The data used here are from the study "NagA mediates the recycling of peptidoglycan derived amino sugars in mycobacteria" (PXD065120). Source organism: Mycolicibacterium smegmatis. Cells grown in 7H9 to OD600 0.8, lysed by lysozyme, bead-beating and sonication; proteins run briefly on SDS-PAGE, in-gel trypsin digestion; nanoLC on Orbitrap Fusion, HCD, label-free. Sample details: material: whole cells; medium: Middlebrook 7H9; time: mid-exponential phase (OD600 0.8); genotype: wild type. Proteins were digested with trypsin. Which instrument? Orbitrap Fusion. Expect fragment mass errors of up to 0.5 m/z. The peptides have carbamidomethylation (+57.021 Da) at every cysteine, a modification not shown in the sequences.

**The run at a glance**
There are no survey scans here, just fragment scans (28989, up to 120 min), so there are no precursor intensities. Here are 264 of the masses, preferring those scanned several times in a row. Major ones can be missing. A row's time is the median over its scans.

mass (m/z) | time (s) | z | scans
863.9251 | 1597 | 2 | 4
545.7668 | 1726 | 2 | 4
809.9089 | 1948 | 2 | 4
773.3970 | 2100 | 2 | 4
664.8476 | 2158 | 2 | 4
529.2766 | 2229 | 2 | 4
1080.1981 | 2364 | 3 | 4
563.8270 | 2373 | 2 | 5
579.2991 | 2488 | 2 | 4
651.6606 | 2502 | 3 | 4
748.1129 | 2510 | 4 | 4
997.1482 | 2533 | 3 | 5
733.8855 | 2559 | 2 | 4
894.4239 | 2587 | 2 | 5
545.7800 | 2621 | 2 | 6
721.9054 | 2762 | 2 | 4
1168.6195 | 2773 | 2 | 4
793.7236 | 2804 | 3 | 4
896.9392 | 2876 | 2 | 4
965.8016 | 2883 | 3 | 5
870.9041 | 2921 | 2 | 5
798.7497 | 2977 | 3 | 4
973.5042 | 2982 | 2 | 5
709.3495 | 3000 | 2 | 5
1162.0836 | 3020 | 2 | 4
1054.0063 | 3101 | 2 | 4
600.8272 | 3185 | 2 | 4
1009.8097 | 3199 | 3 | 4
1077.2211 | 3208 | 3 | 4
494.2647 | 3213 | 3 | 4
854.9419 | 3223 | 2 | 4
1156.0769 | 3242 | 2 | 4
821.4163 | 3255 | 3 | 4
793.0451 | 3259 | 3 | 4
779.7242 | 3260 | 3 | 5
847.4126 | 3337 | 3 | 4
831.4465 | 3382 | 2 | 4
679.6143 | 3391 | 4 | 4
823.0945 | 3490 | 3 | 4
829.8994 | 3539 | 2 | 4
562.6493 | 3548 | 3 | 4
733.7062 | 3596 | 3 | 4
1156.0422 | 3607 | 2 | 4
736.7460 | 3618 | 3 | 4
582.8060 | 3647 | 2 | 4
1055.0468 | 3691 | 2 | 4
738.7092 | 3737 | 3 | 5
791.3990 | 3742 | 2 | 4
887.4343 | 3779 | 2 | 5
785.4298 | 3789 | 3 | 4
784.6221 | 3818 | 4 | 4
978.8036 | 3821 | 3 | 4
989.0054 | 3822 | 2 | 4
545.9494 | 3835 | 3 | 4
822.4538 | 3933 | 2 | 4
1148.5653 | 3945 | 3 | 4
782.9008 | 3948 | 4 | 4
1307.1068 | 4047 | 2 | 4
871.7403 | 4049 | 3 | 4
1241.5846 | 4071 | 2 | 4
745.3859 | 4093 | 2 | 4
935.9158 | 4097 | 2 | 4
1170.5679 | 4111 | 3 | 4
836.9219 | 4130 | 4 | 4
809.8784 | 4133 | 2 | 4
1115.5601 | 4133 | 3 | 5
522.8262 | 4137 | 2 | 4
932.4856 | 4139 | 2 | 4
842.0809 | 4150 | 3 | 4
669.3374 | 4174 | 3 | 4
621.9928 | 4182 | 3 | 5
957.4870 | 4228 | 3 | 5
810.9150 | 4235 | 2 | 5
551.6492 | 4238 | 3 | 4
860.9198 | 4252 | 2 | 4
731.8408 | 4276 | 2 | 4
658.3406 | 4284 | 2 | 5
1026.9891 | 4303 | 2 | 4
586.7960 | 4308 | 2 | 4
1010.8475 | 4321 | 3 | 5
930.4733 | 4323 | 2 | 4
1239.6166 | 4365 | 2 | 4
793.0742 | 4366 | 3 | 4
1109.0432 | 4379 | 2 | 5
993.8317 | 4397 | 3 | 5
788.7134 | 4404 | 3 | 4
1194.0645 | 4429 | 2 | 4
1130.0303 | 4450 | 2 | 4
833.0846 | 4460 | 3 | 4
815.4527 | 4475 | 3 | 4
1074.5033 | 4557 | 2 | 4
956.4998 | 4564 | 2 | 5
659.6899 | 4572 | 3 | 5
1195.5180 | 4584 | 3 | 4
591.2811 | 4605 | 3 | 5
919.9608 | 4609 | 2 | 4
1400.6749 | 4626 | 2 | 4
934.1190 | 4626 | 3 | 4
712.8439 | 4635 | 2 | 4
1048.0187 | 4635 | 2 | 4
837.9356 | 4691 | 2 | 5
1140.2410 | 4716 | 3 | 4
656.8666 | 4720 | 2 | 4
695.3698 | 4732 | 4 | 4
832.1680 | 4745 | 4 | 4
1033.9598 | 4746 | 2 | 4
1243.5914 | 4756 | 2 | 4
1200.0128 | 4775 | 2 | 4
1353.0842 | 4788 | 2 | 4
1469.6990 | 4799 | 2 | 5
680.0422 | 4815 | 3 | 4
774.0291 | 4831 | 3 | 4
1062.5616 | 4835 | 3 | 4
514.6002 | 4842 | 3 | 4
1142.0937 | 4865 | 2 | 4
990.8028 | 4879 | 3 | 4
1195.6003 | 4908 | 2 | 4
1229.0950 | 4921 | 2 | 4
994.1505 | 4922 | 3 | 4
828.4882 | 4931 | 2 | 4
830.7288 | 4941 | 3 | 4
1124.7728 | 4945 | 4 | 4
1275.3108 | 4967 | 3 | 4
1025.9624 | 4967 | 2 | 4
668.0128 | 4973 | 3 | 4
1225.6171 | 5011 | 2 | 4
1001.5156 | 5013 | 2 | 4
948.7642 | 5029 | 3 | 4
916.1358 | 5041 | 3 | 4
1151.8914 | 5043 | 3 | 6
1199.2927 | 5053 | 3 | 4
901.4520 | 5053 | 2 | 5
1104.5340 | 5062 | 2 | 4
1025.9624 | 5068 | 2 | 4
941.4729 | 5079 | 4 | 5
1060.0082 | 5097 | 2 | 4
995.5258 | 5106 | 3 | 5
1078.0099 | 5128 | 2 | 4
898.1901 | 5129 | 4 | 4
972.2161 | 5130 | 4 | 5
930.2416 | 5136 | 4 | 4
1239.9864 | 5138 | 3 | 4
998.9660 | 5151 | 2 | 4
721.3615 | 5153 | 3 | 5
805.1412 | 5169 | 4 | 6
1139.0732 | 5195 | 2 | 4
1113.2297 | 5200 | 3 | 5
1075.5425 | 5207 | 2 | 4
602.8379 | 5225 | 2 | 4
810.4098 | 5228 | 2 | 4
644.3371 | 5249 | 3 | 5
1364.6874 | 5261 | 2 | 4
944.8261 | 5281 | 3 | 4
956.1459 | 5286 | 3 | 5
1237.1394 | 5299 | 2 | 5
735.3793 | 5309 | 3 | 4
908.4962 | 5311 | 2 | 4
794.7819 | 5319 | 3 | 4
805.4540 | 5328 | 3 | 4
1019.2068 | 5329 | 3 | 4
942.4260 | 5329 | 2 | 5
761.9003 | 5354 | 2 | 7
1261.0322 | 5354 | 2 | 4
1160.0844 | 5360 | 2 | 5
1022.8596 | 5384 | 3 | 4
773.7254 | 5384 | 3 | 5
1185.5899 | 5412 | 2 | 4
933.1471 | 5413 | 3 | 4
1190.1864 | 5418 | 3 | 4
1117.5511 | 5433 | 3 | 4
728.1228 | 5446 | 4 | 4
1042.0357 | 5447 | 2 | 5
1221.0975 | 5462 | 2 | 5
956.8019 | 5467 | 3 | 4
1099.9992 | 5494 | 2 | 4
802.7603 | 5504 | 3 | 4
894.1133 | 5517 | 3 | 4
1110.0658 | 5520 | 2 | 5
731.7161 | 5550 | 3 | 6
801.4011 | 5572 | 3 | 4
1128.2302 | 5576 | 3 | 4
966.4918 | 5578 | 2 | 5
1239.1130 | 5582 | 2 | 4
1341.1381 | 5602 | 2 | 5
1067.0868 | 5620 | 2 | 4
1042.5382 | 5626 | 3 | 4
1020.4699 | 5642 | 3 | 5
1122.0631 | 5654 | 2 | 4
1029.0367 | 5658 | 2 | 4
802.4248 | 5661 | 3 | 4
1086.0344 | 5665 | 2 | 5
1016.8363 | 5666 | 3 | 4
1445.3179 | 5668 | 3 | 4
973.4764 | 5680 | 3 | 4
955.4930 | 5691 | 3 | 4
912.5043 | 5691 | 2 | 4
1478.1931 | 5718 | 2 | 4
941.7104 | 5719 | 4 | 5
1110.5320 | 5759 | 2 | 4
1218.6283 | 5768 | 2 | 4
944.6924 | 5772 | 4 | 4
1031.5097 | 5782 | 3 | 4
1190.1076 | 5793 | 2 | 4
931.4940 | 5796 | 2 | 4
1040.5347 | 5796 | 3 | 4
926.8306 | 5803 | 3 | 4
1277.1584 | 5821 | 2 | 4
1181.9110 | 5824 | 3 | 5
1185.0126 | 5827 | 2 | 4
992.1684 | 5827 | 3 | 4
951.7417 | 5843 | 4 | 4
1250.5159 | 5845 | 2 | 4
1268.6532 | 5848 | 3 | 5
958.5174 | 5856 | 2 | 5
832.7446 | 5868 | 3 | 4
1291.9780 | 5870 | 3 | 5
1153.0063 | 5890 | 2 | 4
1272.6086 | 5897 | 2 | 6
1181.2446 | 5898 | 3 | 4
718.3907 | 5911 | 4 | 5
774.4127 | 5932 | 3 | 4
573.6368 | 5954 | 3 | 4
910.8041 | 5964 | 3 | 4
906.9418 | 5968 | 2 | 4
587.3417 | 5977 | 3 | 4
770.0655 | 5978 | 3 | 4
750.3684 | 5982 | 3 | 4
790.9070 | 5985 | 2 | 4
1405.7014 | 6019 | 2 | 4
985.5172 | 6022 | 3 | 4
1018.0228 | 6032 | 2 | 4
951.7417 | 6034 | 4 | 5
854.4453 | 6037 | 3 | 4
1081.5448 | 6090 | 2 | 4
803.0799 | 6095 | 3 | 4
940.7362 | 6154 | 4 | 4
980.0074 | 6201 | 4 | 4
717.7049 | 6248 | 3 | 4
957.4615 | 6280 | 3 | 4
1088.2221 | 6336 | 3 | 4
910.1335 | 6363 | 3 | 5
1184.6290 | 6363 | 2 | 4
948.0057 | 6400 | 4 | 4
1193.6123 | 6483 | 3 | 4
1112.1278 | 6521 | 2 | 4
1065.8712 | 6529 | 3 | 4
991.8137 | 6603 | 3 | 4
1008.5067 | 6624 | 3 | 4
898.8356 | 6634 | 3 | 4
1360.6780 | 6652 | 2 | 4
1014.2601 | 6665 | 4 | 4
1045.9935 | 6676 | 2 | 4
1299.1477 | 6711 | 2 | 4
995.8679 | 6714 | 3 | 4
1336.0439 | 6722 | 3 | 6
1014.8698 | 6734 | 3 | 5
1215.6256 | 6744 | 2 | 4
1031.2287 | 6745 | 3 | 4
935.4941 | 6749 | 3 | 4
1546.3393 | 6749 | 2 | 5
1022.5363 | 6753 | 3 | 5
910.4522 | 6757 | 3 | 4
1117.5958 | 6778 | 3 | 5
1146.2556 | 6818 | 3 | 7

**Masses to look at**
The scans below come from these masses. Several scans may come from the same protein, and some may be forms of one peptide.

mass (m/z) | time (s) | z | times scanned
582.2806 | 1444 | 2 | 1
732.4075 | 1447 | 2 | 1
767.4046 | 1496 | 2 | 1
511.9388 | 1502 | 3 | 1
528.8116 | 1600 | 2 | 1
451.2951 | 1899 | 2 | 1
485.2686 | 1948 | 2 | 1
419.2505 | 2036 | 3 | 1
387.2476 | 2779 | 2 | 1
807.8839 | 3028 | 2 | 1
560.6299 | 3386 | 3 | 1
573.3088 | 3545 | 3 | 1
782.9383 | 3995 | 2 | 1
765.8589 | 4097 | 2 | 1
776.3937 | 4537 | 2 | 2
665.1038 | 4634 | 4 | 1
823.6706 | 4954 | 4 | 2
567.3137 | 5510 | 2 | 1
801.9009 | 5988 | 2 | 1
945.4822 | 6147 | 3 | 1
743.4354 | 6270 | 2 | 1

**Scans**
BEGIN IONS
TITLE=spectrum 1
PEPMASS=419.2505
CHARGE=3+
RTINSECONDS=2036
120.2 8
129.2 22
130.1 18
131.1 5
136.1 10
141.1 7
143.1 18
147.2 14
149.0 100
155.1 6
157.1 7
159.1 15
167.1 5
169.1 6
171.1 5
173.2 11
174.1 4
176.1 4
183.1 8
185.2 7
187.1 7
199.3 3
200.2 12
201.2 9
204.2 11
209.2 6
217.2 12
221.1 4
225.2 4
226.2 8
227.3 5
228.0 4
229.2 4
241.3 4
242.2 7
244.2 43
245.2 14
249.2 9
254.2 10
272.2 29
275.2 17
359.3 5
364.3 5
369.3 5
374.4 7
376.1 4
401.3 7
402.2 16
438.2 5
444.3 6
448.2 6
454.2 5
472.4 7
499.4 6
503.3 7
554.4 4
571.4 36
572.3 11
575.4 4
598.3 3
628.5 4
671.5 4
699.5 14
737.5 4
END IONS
Peptide: RIVSDAGITVPK (very strong, 99%)
Protein: Acetyltransferase, GNAT family (MSMEI_2531, I7G8V0)
Annotated peaks: 129.2 is a1 or y1-H2O; 147.2 is y1; 226.2 is y2-H2O; 244.2 is y2; 369.3 is b3; 571.4 is b5; 572.3 is b5 isotope; 699.5 is b7

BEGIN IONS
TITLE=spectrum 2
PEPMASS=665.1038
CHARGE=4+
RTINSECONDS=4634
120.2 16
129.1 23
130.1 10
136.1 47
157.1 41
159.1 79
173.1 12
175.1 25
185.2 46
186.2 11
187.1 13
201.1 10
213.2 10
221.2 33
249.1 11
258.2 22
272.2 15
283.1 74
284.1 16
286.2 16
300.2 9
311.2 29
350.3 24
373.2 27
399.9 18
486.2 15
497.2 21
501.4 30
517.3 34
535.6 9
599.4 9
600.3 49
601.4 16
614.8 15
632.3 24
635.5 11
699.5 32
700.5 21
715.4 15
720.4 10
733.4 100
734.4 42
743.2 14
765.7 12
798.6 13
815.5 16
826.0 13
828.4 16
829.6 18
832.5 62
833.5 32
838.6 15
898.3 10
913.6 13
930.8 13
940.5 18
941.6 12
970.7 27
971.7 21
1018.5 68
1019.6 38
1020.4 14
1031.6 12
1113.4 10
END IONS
Peptide: LATFDEADHKFLAEVGDVVVKPTR (very strong, 99%)
Protein: Acetyltransferase, GNAT family (MSMEI_2531, I7G8V0)
Annotated peaks: 120.2 is immonium F; 157.1 is a2 or y1-H2O; 175.1 is y1; 185.2 is b2; 187.1 is y3++; 258.2 is a3 or y2-H2O; 286.2 is b3; 350.3 is y6++; 373.2 is y3; 399.9 is y7++; 501.4 is y4; 535.6 is y10++; 600.3 is y5; 601.4 is y5 isotope; 635.5 is y12++; 699.5 is y6; 765.7 is y14++; 798.6 is y7; 829.6 is y15++; 898.3 is y16++; 913.6 is y8; 930.8 is b17++; 970.7 is y9; 971.7 is y9 isotope; 1113.4 is y20++

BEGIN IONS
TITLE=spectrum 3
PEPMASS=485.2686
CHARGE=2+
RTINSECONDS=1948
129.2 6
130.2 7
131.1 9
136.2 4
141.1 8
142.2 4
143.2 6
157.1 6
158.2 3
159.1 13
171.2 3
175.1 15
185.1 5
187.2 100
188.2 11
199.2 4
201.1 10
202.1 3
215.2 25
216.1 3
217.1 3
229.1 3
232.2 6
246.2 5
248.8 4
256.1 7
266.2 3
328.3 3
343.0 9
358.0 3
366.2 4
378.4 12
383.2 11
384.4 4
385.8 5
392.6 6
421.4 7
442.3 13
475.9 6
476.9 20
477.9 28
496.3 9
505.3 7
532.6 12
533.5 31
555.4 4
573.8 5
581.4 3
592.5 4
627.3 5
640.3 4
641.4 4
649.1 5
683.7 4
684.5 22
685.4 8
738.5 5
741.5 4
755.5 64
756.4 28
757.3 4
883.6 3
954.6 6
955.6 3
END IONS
Peptide: TLAGMLHAR (very strong, 99%)
Protein: Acetyltransferase, GNAT family (MSMEI_2531, I7G8V0)
Annotated peaks: 157.1 is y1-H2O; 175.1 is y1; 187.2 is a2; 215.2 is b2; 229.1 is y2-NH3; 246.2 is y2; 248.8 is y4++; 343.0 is y6++; 366.2 is y3-NH3; 378.4 is y7++; 383.2 is y3; 496.3 is y4; 627.3 is y5; 684.5 is y6; 685.4 is y6 isotope; 738.5 is y7-NH3; 755.5 is y7; 756.4 is y7 isotope

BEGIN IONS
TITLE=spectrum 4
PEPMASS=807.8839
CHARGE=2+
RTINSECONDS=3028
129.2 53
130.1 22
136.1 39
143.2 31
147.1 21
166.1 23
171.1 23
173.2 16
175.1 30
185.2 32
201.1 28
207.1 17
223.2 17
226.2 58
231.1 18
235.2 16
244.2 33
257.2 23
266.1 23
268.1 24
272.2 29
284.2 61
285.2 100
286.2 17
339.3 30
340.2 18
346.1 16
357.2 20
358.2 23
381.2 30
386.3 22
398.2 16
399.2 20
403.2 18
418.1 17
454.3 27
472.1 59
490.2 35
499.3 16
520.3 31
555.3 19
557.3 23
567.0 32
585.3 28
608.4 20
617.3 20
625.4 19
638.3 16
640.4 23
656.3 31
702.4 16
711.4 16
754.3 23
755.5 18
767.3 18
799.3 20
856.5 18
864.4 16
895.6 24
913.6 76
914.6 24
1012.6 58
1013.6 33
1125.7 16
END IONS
Peptide: DDDGSIVGTVTGVDHK (very strong, 99%)
Protein: Acetyltransferase, GNAT family (MSMEI_2531, I7G8V0)
Annotated peaks: 129.2 is y1-H2O; 147.1 is y1; 231.1 is b2; 266.1 is y2-H2O; 284.2 is y2; 346.1 is b3; 381.2 is y3-H2O; 399.2 is y3; 403.2 is b4; 472.1 is b5-H2O; 490.2 is b5; 555.3 is y5; 585.3 is b6-H2O; 638.3 is y6-H2O; 656.3 is y6; 702.4 is b7; 856.5 is y8; 913.6 is y9; 914.6 is y9 isotope; 1012.6 is y10; 1013.6 is y10 isotope; 1125.7 is y11

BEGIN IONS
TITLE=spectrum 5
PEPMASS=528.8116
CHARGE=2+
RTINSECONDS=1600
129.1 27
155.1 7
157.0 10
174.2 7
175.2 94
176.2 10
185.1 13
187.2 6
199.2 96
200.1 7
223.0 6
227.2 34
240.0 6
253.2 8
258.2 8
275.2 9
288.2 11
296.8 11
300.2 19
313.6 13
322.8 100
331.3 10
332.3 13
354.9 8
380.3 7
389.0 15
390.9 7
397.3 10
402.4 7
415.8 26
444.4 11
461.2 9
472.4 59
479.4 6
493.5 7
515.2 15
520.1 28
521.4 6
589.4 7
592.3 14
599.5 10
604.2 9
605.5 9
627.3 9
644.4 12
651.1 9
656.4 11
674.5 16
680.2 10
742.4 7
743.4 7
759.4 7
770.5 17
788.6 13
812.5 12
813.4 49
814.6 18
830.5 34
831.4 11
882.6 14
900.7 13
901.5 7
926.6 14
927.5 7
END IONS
Peptide: IIADEAIRR (very strong, 99%)
Protein: Acetyltransferase, GNAT family (MSMEI_2531, I7G8V0)
Annotated peaks: 175.2 is y1; 199.2 is a2; 227.2 is b2; 258.2 is y4++; 322.8 is y5++; 331.3 is y2; 380.3 is y6++; 415.8 is y7++; 444.4 is y3; 472.4 is y8++; 520.1 is prec-H2O++; 644.4 is y5; 742.4 is y6-NH3; 759.4 is y6; 813.4 is y7-NH3; 814.6 is y7-NH3 isotope; 830.5 is y7; 831.4 is y7 isotope; 882.6 is b8; 926.6 is y8-NH3; 927.5 is y8-NH3 isotope

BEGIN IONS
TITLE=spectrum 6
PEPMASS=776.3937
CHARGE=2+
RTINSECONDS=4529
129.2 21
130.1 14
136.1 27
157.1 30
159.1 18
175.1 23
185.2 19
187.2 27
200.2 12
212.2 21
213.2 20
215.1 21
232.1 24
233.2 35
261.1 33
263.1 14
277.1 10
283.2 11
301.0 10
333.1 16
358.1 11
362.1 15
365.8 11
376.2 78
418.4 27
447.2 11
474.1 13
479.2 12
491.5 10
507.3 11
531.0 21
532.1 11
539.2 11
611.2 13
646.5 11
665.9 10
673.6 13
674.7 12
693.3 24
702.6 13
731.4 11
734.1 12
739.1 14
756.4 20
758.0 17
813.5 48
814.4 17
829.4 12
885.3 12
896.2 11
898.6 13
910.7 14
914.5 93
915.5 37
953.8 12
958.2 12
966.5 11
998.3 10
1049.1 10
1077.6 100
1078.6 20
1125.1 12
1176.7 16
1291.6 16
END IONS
Peptide: LFDVYTGPQIGEGR (very strong, 99%)
Protein: Phenylalanine--tRNA ligase beta subunit (pheT, I7G3K9)
Annotated peaks: 136.1 is immonium Y; 157.1 is y1-H2O; 175.1 is y1; 215.1 is y2-NH3; 232.1 is y2; 233.2 is a2; 261.1 is b2; 376.2 is b3; 447.2 is a4; 539.2 is y10++; 646.5 is y12++; 756.4 is y7; 813.5 is y8; 814.4 is y8 isotope; 914.5 is y9; 915.5 is y9 isotope; 1077.6 is y10; 1078.6 is y10 isotope; 1176.7 is y11; 1291.6 is y12

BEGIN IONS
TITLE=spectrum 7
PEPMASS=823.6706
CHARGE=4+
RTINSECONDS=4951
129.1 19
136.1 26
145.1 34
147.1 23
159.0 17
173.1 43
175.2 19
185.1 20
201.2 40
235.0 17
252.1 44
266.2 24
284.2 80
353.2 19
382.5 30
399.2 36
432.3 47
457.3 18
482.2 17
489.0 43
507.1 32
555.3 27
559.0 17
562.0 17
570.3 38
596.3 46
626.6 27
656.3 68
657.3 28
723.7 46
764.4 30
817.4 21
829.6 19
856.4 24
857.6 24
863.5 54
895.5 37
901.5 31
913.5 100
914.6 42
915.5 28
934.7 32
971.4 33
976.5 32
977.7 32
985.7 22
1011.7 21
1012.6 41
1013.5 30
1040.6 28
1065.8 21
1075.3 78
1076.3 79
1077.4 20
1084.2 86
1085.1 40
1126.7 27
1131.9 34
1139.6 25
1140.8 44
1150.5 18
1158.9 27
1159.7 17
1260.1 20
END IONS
Against scan 4, the neutral mass is about 1676.90 Da heavier. The peaks in common include that scan's y1, y2, y3, y5, y6, y8, y9 and y10.
Peptide: NHTENPAVIYLVAVRDDDGSIVGTVTGVDHK (very strong, 99%)
Protein: Acetyltransferase, GNAT family (MSMEI_2531, I7G8V0)
Annotated peaks: 129.1 is y1-H2O; 136.1 is immonium Y; 147.1 is y1; 235.0 is b2-NH3; 252.1 is b2; 266.2 is y2-H2O; 284.2 is y2; 353.2 is b3; 399.2 is y3; 432.3 is b8++; 457.3 is y9++; 482.2 is b4; 489.0 is b9++; 507.1 is y10++; 555.3 is y5; 570.3 is b10++; 596.3 is b5; 656.3 is y6; 657.3 is y6 isotope; 764.4 is b7; 856.4 is y8; 863.5 is b8; 913.5 is y9; 914.6 is y9 isotope; 971.4 is y19++; 976.5 is b9; 1012.6 is y10; 1013.5 is y10 isotope; 1040.6 is b19++; 1084.2 is b20++; 1139.6 is b10; 1140.8 is b21++; 1158.9 is y22++

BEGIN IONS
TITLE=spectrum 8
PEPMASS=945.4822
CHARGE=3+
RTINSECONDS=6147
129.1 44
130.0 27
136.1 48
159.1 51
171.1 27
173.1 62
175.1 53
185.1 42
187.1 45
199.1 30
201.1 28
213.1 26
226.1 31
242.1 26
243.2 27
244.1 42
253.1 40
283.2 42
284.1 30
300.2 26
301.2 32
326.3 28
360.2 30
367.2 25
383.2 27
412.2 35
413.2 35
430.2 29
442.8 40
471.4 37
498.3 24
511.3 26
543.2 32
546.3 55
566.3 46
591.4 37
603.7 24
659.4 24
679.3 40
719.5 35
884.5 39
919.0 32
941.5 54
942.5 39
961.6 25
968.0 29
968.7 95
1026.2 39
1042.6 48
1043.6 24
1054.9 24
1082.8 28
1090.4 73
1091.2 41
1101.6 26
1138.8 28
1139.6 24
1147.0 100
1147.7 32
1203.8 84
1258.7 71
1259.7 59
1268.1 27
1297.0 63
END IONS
Peptide: DGAGELLEDVRLFDVYTGPQIGEGRK (very strong, 99%)
Protein: Phenylalanine--tRNA ligase beta subunit (pheT, I7G3K9)
Annotated peaks: 129.1 is y1-H2O; 136.1 is immonium Y; 173.1 is b2; 226.1 is b3-H2O; 244.1 is b3; 301.2 is b4; 360.2 is y3; 412.2 is b5-H2O; 430.2 is b5; 442.8 is y8++; 471.4 is y9++; 543.2 is b6; 546.3 is y5; 659.4 is y6; 884.5 is y8; 919.0 is y16++; 941.5 is y9; 942.5 is y9 isotope; 968.0 is y17++; 1042.6 is y10; 1043.6 is y10 isotope; 1090.4 is y19++; 1147.0 is y20++; 1268.1 is y22++

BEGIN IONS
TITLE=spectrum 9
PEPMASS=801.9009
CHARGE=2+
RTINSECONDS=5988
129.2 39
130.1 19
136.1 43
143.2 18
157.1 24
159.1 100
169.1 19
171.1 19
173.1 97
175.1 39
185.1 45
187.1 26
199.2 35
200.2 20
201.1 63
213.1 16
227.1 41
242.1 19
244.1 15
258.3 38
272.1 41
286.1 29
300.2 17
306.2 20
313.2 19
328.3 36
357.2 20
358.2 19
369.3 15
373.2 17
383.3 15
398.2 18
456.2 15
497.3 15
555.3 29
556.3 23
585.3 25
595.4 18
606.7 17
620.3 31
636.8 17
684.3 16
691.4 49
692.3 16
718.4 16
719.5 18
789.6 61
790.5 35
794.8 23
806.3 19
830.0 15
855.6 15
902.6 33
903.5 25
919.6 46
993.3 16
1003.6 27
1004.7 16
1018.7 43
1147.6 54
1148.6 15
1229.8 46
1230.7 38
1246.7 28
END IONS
Peptide: GIWVEVLDAGAGEMR (very strong, 99%)
Protein: Acetyltransferase, GNAT family (MSMEI_2531, I7G8V0)
Annotated peaks: 143.2 is a2; 157.1 is y1-H2O; 159.1 is immonium W; 171.1 is b2; 175.1 is y1; 306.2 is y2; 357.2 is b3; 585.3 is b5; 620.3 is y6; 684.3 is b6; 691.4 is y7; 692.3 is y7 isotope; 806.3 is y8; 919.6 is y9; 1018.7 is y10; 1147.6 is y11; 1148.6 is y11 isotope; 1246.7 is y12

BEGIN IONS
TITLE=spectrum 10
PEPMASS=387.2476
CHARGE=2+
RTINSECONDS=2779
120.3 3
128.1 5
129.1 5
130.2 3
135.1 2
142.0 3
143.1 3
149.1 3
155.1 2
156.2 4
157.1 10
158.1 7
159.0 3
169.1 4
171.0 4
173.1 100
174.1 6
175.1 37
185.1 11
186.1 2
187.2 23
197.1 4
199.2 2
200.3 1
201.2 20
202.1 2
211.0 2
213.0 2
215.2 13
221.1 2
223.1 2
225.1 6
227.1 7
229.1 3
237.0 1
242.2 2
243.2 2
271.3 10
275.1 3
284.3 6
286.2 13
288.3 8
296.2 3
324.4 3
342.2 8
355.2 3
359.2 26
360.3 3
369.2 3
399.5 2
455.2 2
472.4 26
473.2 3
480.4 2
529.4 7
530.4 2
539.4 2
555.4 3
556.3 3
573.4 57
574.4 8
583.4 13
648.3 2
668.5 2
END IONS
Peptide: SLTLALR (very strong, 99%)
Protein: Phenylalanine--tRNA ligase beta subunit (pheT, I7G3K9)
Annotated peaks: 157.1 is y1-H2O; 173.1 is a2; 175.1 is y1; 201.2 is b2; 271.3 is y2-NH3; 284.3 is b3-H2O; 288.3 is y2; 342.2 is y3-NH3; 359.2 is y3; 360.3 is y3 isotope; 472.4 is y4; 473.2 is y4 isotope; 555.4 is y5-H2O; 556.3 is y5-NH3; 573.4 is y5; 574.4 is y5 isotope; 668.5 is y6-H2O

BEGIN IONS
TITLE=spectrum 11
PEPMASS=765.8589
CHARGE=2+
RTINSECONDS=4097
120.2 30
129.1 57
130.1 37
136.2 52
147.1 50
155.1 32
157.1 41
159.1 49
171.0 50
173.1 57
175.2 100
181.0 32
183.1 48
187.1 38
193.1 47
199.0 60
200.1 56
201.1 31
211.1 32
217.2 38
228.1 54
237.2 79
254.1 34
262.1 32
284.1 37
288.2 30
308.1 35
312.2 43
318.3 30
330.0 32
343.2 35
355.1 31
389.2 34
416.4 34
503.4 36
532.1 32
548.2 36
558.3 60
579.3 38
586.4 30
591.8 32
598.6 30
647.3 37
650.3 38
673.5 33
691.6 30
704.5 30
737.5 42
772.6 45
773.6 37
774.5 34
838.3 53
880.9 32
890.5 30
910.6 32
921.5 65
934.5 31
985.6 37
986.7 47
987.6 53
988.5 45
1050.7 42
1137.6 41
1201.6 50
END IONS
Peptide: ESLSEFTSAVAM(ox)SR (very strong, 99%)
Protein: Acetyltransferase, GNAT family (MSMEI_2531, I7G8V0)
Annotated peaks: 120.2 is immonium F; 175.2 is y1; 217.2 is b2; 262.1 is y2; 312.2 is b3-H2O; 330.0 is b3; 579.3 is y5; 650.3 is y6; 737.5 is y7; 838.3 is y8; 985.6 is y9; 1201.6 is y11

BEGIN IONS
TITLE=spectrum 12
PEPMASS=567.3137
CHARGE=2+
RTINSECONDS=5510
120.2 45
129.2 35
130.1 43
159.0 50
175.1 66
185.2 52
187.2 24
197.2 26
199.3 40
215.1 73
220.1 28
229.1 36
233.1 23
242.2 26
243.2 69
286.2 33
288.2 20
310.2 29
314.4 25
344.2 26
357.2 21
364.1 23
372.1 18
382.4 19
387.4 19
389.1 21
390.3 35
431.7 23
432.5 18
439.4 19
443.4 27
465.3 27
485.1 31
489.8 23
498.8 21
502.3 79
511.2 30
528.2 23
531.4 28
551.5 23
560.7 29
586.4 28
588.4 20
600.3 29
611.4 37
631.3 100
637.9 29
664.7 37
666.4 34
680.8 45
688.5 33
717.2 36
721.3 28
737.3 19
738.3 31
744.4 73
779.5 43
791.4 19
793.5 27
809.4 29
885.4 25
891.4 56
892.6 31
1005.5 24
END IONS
Peptide: ELFLELVDR (very strong, 99%)
Protein: CAIB/BAIF family protein (MSMEG_2073, A0QU46)
Annotated peaks: 120.2 is immonium F; 175.1 is y1; 215.1 is a2; 243.2 is b2; 389.1 is y3; 390.3 is b3; 502.3 is y4; 631.3 is y5; 744.4 is y6; 891.4 is y7; 892.6 is y7 isotope

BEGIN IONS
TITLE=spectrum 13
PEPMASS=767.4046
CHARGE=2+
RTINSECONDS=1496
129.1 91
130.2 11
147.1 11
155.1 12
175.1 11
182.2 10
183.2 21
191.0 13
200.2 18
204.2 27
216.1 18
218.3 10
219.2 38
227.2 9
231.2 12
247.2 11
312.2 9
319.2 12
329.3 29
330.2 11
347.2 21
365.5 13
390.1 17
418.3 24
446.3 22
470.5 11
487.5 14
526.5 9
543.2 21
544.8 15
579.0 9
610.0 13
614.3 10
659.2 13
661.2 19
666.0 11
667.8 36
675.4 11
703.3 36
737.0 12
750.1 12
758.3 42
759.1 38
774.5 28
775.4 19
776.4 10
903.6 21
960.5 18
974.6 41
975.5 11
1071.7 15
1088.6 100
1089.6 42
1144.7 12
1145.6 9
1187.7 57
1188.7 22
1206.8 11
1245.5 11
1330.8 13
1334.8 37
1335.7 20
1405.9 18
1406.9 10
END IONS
Peptide: KAFVNAELRDGEGK (very strong, 99%)
Protein: Acyl-coenzyme A thioesterase THEM4 (MSMEG_0760, A0QQH8)
Annotated peaks: 129.1 is y1-H2O; 147.1 is y1; 182.2 is b2-H2O; 183.2 is b2-NH3; 200.2 is b2; 204.2 is y2; 319.2 is a3; 329.3 is b3-H2O; 347.2 is b3; 390.1 is y4; 418.3 is a4; 446.3 is b4; 544.8 is y10++; 661.2 is y6; 666.0 is b12++; 667.8 is y12++; 703.3 is y13++; 758.3 is prec-H2O++; 774.5 is y7; 903.6 is y8; 974.6 is y9; 975.5 is y9 isotope; 1088.6 is y10; 1089.6 is y10 isotope; 1144.7 is b10; 1145.6 is b10 isotope; 1187.7 is y11; 1188.7 is y11 isotope; 1330.8 is b12; 1334.8 is y12; 1335.7 is y12 isotope; 1405.9 is y13; 1406.9 is y13 isotope

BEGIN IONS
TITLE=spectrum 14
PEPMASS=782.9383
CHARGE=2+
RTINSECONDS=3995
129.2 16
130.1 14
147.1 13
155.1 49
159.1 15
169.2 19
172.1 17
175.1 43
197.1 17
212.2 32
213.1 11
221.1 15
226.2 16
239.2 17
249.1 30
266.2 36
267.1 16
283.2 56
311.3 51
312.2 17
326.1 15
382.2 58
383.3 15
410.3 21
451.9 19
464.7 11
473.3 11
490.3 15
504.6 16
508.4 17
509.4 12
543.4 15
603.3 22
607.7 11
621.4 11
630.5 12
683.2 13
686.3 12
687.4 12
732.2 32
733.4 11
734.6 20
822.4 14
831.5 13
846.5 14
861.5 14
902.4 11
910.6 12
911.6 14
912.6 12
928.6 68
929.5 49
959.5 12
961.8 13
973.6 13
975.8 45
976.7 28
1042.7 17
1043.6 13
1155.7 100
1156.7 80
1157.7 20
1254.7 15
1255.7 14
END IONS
Peptide: GPGVVPVLSESPGTIR (very strong, 99%)
Protein: CAIB/BAIF family protein (MSMEG_2073, A0QU46)
Annotated peaks: 155.1 is b2; 175.1 is y1; 212.2 is b3; 283.2 is a4; 311.3 is b4; 410.3 is b5; 543.4 is y5; 630.5 is y6; 846.5 is y8; 959.5 is y9; 1155.7 is y11; 1156.7 is y11 isotope; 1254.7 is y12; 1255.7 is y12 isotope

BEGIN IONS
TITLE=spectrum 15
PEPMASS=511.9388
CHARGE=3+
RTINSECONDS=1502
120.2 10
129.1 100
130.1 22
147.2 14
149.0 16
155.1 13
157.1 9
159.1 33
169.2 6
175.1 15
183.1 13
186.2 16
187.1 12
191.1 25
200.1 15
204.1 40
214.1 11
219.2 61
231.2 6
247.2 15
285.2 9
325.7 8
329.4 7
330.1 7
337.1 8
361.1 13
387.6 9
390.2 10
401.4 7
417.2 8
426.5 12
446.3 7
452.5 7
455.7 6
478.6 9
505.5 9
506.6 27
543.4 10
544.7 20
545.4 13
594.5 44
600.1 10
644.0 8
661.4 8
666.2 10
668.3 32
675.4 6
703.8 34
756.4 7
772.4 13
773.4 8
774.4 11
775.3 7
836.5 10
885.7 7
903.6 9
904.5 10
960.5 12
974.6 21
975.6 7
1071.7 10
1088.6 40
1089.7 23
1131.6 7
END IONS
Same neutral mass as scan 13, in a different charge state and at about the same time. The peaks in common include scan 13's y6, y7, y8, y9, y10, y10++, y12++ and y13++.
Peptide: KAFVNAELRDGEGK (very strong, 99%)
Protein: Acyl-coenzyme A thioesterase THEM4 (MSMEG_0760, A0QQH8)
Annotated peaks: 120.2 is immonium F; 129.1 is y1-H2O; 147.2 is y1; 183.1 is b2-NH3; 186.2 is y2-H2O; 200.1 is b2; 204.1 is y2; 325.7 is y9+++; 329.4 is b3-H2O; 390.2 is y4; 446.3 is b4; 452.5 is y8++; 544.7 is y10++; 594.5 is y11++; 661.4 is y6; 666.2 is b12++; 668.3 is y12++; 703.8 is y13++; 756.4 is y7-H2O; 774.4 is y7; 903.6 is y8; 974.6 is y9; 975.6 is y9 isotope; 1088.6 is y10; 1089.7 is y10 isotope

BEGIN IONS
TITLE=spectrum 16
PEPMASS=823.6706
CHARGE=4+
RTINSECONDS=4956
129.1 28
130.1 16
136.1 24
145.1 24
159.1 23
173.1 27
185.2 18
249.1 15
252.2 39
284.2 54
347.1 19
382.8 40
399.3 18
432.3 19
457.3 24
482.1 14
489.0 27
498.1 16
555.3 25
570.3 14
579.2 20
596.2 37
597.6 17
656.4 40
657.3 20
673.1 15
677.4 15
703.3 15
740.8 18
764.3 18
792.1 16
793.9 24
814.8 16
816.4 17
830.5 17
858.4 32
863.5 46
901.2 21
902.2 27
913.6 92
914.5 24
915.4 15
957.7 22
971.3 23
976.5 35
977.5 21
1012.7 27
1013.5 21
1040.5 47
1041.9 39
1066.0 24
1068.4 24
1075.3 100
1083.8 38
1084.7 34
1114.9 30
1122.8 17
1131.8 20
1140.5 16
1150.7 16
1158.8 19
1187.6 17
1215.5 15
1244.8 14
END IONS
The same precursor as scan 7 and at about the same time. Recurring here: that scan's y3, y5, y6, y9, y9++, y10, y19++ and y22++.
Peptide: NHTENPAVIYLVAVRDDDGSIVGTVTGVDHK (very strong, 99%)
Protein: Acetyltransferase, GNAT family (MSMEI_2531, I7G8V0)
Annotated peaks: 129.1 is y1-H2O; 136.1 is immonium Y; 252.2 is b2; 284.2 is y2; 347.1 is b6++; 382.8 is b7++; 399.3 is y3; 432.3 is b8++; 457.3 is y9++; 482.1 is b4; 489.0 is b9++; 555.3 is y5; 570.3 is b10++; 579.2 is b5-NH3; 596.2 is b5; 656.4 is y6; 657.3 is y6 isotope; 764.3 is b7; 830.5 is b15-H2O++; 863.5 is b8; 913.6 is y9; 914.5 is y9 isotope; 971.3 is y19++; 976.5 is b9; 977.5 is b9 isotope; 1012.7 is y10; 1013.5 is y10 isotope; 1040.5 is b19++; 1075.3 is b20-H2O++; 1083.8 is b20++; 1131.8 is b21-H2O++; 1140.5 is b21++; 1158.8 is y22++; 1215.5 is y23++

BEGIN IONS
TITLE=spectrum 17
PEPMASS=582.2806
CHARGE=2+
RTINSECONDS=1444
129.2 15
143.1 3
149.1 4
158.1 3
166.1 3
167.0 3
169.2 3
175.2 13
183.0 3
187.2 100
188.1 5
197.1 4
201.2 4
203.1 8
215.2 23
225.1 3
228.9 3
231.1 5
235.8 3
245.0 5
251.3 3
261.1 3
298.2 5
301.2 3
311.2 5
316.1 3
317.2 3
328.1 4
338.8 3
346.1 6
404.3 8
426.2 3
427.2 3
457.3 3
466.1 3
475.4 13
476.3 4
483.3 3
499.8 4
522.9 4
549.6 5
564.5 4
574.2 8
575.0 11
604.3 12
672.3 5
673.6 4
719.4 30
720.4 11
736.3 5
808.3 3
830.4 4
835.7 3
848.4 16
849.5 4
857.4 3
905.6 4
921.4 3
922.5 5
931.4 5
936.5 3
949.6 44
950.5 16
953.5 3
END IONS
Peptide: TLTEDEASAAR (very strong, 99%)
Protein: Phenylalanine--tRNA ligase beta subunit (pheT, I7G3K9)
Annotated peaks: 175.2 is y1; 187.2 is a2; 197.1 is b2-H2O; 215.2 is b2; 298.2 is b3-H2O; 317.2 is y3; 404.3 is y4; 427.2 is b4-H2O; 457.3 is y5-H2O; 475.4 is y5 or y9++; 604.3 is y6; 719.4 is y7; 720.4 is y7 isotope; 848.4 is y8; 849.5 is y8 isotope; 931.4 is y9-H2O; 949.6 is y9; 950.5 is y9 isotope

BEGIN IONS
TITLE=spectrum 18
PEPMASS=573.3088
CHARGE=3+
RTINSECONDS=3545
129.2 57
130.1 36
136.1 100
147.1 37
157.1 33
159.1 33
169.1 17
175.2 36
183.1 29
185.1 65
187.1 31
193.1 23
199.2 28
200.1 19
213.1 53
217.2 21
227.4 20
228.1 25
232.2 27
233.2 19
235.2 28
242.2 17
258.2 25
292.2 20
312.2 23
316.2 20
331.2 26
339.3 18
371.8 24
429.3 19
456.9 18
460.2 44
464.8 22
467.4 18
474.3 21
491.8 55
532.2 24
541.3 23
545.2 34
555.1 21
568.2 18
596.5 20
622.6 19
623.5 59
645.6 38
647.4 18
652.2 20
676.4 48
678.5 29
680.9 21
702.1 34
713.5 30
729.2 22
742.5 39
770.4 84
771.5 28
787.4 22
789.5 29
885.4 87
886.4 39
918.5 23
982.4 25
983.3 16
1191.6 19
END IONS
Peptide: SDIIVENFRPGTLEK (strong, 90%)
Protein: CAIB/BAIF family protein (MSMEG_2073, A0QU46)
Annotated peaks: 129.2 is y1-H2O; 147.1 is y1; 175.2 is a2; 185.1 is b2-H2O; 258.2 is y2-H2O; 316.2 is b3; 429.3 is b4; 460.2 is b8++; 474.3 is y8++; 645.6 is y11++; 702.1 is y12++; 918.5 is b8

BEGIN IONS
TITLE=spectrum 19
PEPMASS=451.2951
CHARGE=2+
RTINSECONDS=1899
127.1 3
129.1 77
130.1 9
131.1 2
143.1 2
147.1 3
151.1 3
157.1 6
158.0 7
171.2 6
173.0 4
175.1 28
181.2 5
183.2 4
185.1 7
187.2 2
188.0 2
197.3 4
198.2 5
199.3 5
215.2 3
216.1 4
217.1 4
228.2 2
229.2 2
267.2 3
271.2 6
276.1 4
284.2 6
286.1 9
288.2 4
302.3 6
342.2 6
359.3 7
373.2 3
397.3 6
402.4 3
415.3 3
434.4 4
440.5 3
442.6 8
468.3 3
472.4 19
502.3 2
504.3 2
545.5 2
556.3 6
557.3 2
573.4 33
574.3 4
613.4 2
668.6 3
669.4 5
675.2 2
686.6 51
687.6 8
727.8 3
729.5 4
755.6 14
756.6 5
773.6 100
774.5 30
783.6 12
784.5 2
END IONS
Compared with scan 10, this peptide measures about 128.10 Da heavier. Recurring here: that scan's y1, y2, y3, y4 and y5.
Peptide: KSLTLALR (very strong, 99%)
Protein: Phenylalanine--tRNA ligase beta subunit (pheT, I7G3K9)
Annotated peaks: 157.1 is y1-H2O; 175.1 is y1; 198.2 is b2-H2O; 216.1 is b2; 271.2 is y2-NH3; 288.2 is y2; 359.3 is y3; 472.4 is y4; 556.3 is y5-NH3; 557.3 is y5-NH3 isotope; 573.4 is y5; 574.3 is y5 isotope; 686.6 is y6; 687.6 is y6 isotope; 773.6 is y7; 774.5 is y7 isotope

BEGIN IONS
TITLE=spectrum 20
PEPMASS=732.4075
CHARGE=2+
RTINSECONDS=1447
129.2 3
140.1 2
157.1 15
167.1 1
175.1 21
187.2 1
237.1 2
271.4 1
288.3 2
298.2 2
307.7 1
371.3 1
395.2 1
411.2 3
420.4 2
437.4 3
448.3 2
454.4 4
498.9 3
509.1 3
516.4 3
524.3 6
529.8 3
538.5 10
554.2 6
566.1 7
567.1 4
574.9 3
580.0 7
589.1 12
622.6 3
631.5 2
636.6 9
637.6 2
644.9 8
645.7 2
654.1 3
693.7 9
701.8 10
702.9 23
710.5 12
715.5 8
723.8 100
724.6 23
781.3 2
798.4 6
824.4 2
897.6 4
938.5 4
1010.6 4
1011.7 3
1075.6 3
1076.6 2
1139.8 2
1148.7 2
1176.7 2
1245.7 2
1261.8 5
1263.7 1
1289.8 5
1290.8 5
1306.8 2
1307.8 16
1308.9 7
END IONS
Peptide: RPAEIVGTGGHTIR (very strong, 99%)
Protein: Acetyltransferase, GNAT family (MSMEI_2531, I7G8V0)
Annotated peaks: 129.2 is a1; 157.1 is y1-H2O; 175.1 is y1; 288.3 is y2; 454.4 is b4; 538.5 is b11++; 589.1 is b12++; 636.6 is b13-H2O++; 723.8 is prec-H2O++; 798.4 is y8; 824.4 is b8; 897.6 is y9; 938.5 is b10; 1010.6 is y10; 1011.7 is y10 isotope; 1075.6 is b11; 1076.6 is b11 isotope; 1139.8 is y11; 1176.7 is b12; 1290.8 is y13-NH3; 1307.8 is y13; 1308.9 is y13 isotope

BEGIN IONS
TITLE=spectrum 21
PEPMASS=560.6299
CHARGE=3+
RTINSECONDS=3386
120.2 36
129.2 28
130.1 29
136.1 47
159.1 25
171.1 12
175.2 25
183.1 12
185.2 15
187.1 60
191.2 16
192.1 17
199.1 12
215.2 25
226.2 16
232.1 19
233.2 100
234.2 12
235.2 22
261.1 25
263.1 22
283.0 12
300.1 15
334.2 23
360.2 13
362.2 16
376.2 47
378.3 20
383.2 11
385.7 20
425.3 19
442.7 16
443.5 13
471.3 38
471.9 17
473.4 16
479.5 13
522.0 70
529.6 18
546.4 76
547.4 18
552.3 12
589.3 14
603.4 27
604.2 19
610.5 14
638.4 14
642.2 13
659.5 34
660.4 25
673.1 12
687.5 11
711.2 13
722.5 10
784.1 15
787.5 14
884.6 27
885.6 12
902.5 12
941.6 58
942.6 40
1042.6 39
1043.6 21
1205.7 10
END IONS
Relative to scan 6, the neutral mass is about 128.10 Da heavier. The peaks in common include scan 6's b2 and b3. Shifted by that mass: that scan's y2 to 360.2 (y3 here), y7 to 884.6 (y8 here), y8 to 941.6 (y9 here), y9 to 1042.6 (y10 here), y10 to 1205.7 (y11 here).
Peptide: LFDVYTGPQIGEGRK (very strong, 99%)
Protein: Phenylalanine--tRNA ligase beta subunit (pheT, I7G3K9)
Annotated peaks: 120.2 is immonium F; 129.2 is y1-H2O; 130.1 is y1-NH3; 136.1 is immonium Y; 233.2 is a2; 261.1 is b2; 360.2 is y3; 376.2 is b3; 442.7 is y8++; 471.3 is y9++; 522.0 is y10++; 546.4 is y5; 547.4 is y5 isotope; 603.4 is y11++; 638.4 is b5; 659.5 is y6; 784.1 is y14++; 787.5 is y7; 884.6 is y8; 885.6 is y8 isotope; 941.6 is y9; 942.6 is y9 isotope; 1042.6 is y10; 1043.6 is y10 isotope; 1205.7 is y11

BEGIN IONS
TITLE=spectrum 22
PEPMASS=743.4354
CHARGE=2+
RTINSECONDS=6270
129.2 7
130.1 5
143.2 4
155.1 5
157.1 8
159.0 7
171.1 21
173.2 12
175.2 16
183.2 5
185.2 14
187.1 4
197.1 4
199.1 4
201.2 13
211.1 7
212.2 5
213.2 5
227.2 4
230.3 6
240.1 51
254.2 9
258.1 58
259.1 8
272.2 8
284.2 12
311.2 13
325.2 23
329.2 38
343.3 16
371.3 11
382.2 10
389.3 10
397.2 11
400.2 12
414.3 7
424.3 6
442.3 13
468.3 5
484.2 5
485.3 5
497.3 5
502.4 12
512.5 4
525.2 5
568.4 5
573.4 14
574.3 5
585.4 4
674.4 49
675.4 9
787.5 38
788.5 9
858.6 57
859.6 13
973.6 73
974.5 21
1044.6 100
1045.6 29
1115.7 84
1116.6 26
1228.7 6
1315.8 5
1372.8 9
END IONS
Peptide: IGSLAADAITALITR (very strong, 99%)
Protein: Glucosamine-6-phosphate deaminase (nagB, A0QU88)
Annotated peaks: 143.2 is a2; 157.1 is y1-H2O; 171.1 is b2; 175.2 is y1; 230.3 is a3; 240.1 is b3-H2O; 258.1 is b3; 343.3 is a4; 371.3 is b4; 389.3 is y3; 414.3 is a5; 424.3 is b5-H2O; 442.3 is b5; 502.4 is y4; 573.4 is y5; 574.3 is y5 isotope; 674.4 is y6; 675.4 is y6 isotope; 787.5 is y7; 788.5 is y7 isotope; 858.6 is y8; 859.6 is y8 isotope; 973.6 is y9; 974.5 is y9 isotope; 1044.6 is y10; 1045.6 is y10 isotope; 1115.7 is y11; 1116.6 is y11 isotope; 1228.7 is y12; 1315.8 is y13; 1372.8 is y14

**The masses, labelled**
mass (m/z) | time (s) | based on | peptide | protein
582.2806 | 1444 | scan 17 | TLTEDEASAAR | pheT
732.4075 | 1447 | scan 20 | RPAEIVGTGGHTIR | Acetyltransferase, GNAT family (I7G8V0)
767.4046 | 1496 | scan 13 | KAFVNAELRDGEGK | Acyl-coenzyme A thioesterase THEM4 (A0QQH8)
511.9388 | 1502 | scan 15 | KAFVNAELRDGEGK | Acyl-coenzyme A thioesterase THEM4 (A0QQH8)
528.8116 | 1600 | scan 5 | IIADEAIRR | Acetyltransferase, GNAT family (I7G8V0)
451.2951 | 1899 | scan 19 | KSLTLALR | pheT
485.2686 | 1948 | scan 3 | TLAGMLHAR | Acetyltransferase, GNAT family (I7G8V0)
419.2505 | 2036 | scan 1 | RIVSDAGITVPK | Acetyltransferase, GNAT family (I7G8V0)
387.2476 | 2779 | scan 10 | SLTLALR | pheT
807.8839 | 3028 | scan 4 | DDDGSIVGTVTGVDHK | Acetyltransferase, GNAT family (I7G8V0)
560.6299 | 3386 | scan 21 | LFDVYTGPQIGEGRK | pheT
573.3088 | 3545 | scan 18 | SDIIVENFRPGTLEK | CAIB/BAIF family protein (A0QU46)
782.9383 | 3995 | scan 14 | GPGVVPVLSESPGTIR | CAIB/BAIF family protein (A0QU46)
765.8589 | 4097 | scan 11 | ESLSEFTSAVAM(ox)SR | Acetyltransferase, GNAT family (I7G8V0)
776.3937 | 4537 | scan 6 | LFDVYTGPQIGEGR | pheT
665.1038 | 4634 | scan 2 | LATFDEADHKFLAEVGDVVVKPTR | Acetyltransferase, GNAT family (I7G8V0)
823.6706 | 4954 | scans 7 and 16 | NHTENPAVIYLVAVRDDDGSIVGTVTGVDHK | Acetyltransferase, GNAT family (I7G8V0)
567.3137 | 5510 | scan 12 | ELFLELVDR | CAIB/BAIF family protein (A0QU46)
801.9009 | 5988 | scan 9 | GIWVEVLDAGAGEMR | Acetyltransferase, GNAT family (I7G8V0)
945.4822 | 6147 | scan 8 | DGAGELLEDVRLFDVYTGPQIGEGRK | pheT
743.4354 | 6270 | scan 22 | IGSLAADAITALITR | nagB

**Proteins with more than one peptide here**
- Scans 1, 2, 3, 4, 5, 7, 9, 11, 16 and 20: 9 peptides of Acetyltransferase, GNAT family (MSMEI_2531, I7G8V0). These scans cover residues 175-205, 238-246, 306-329, 341-354, 363-374, 377-400 and 458-471 of its 621 residues.
- Scans 6, 8, 10, 17, 19 and 21: 6 peptides of Phenylalanine--tRNA ligase beta subunit (pheT, I7G3K9). These scans cover residues 766-798 and 805-815 of its 832 residues.
- Scans 12, 14 and 18: 3 peptides of CAIB/BAIF family protein (MSMEG_2073, A0QU46). These scans cover residues 82-105 and 350-365 of its 400 residues.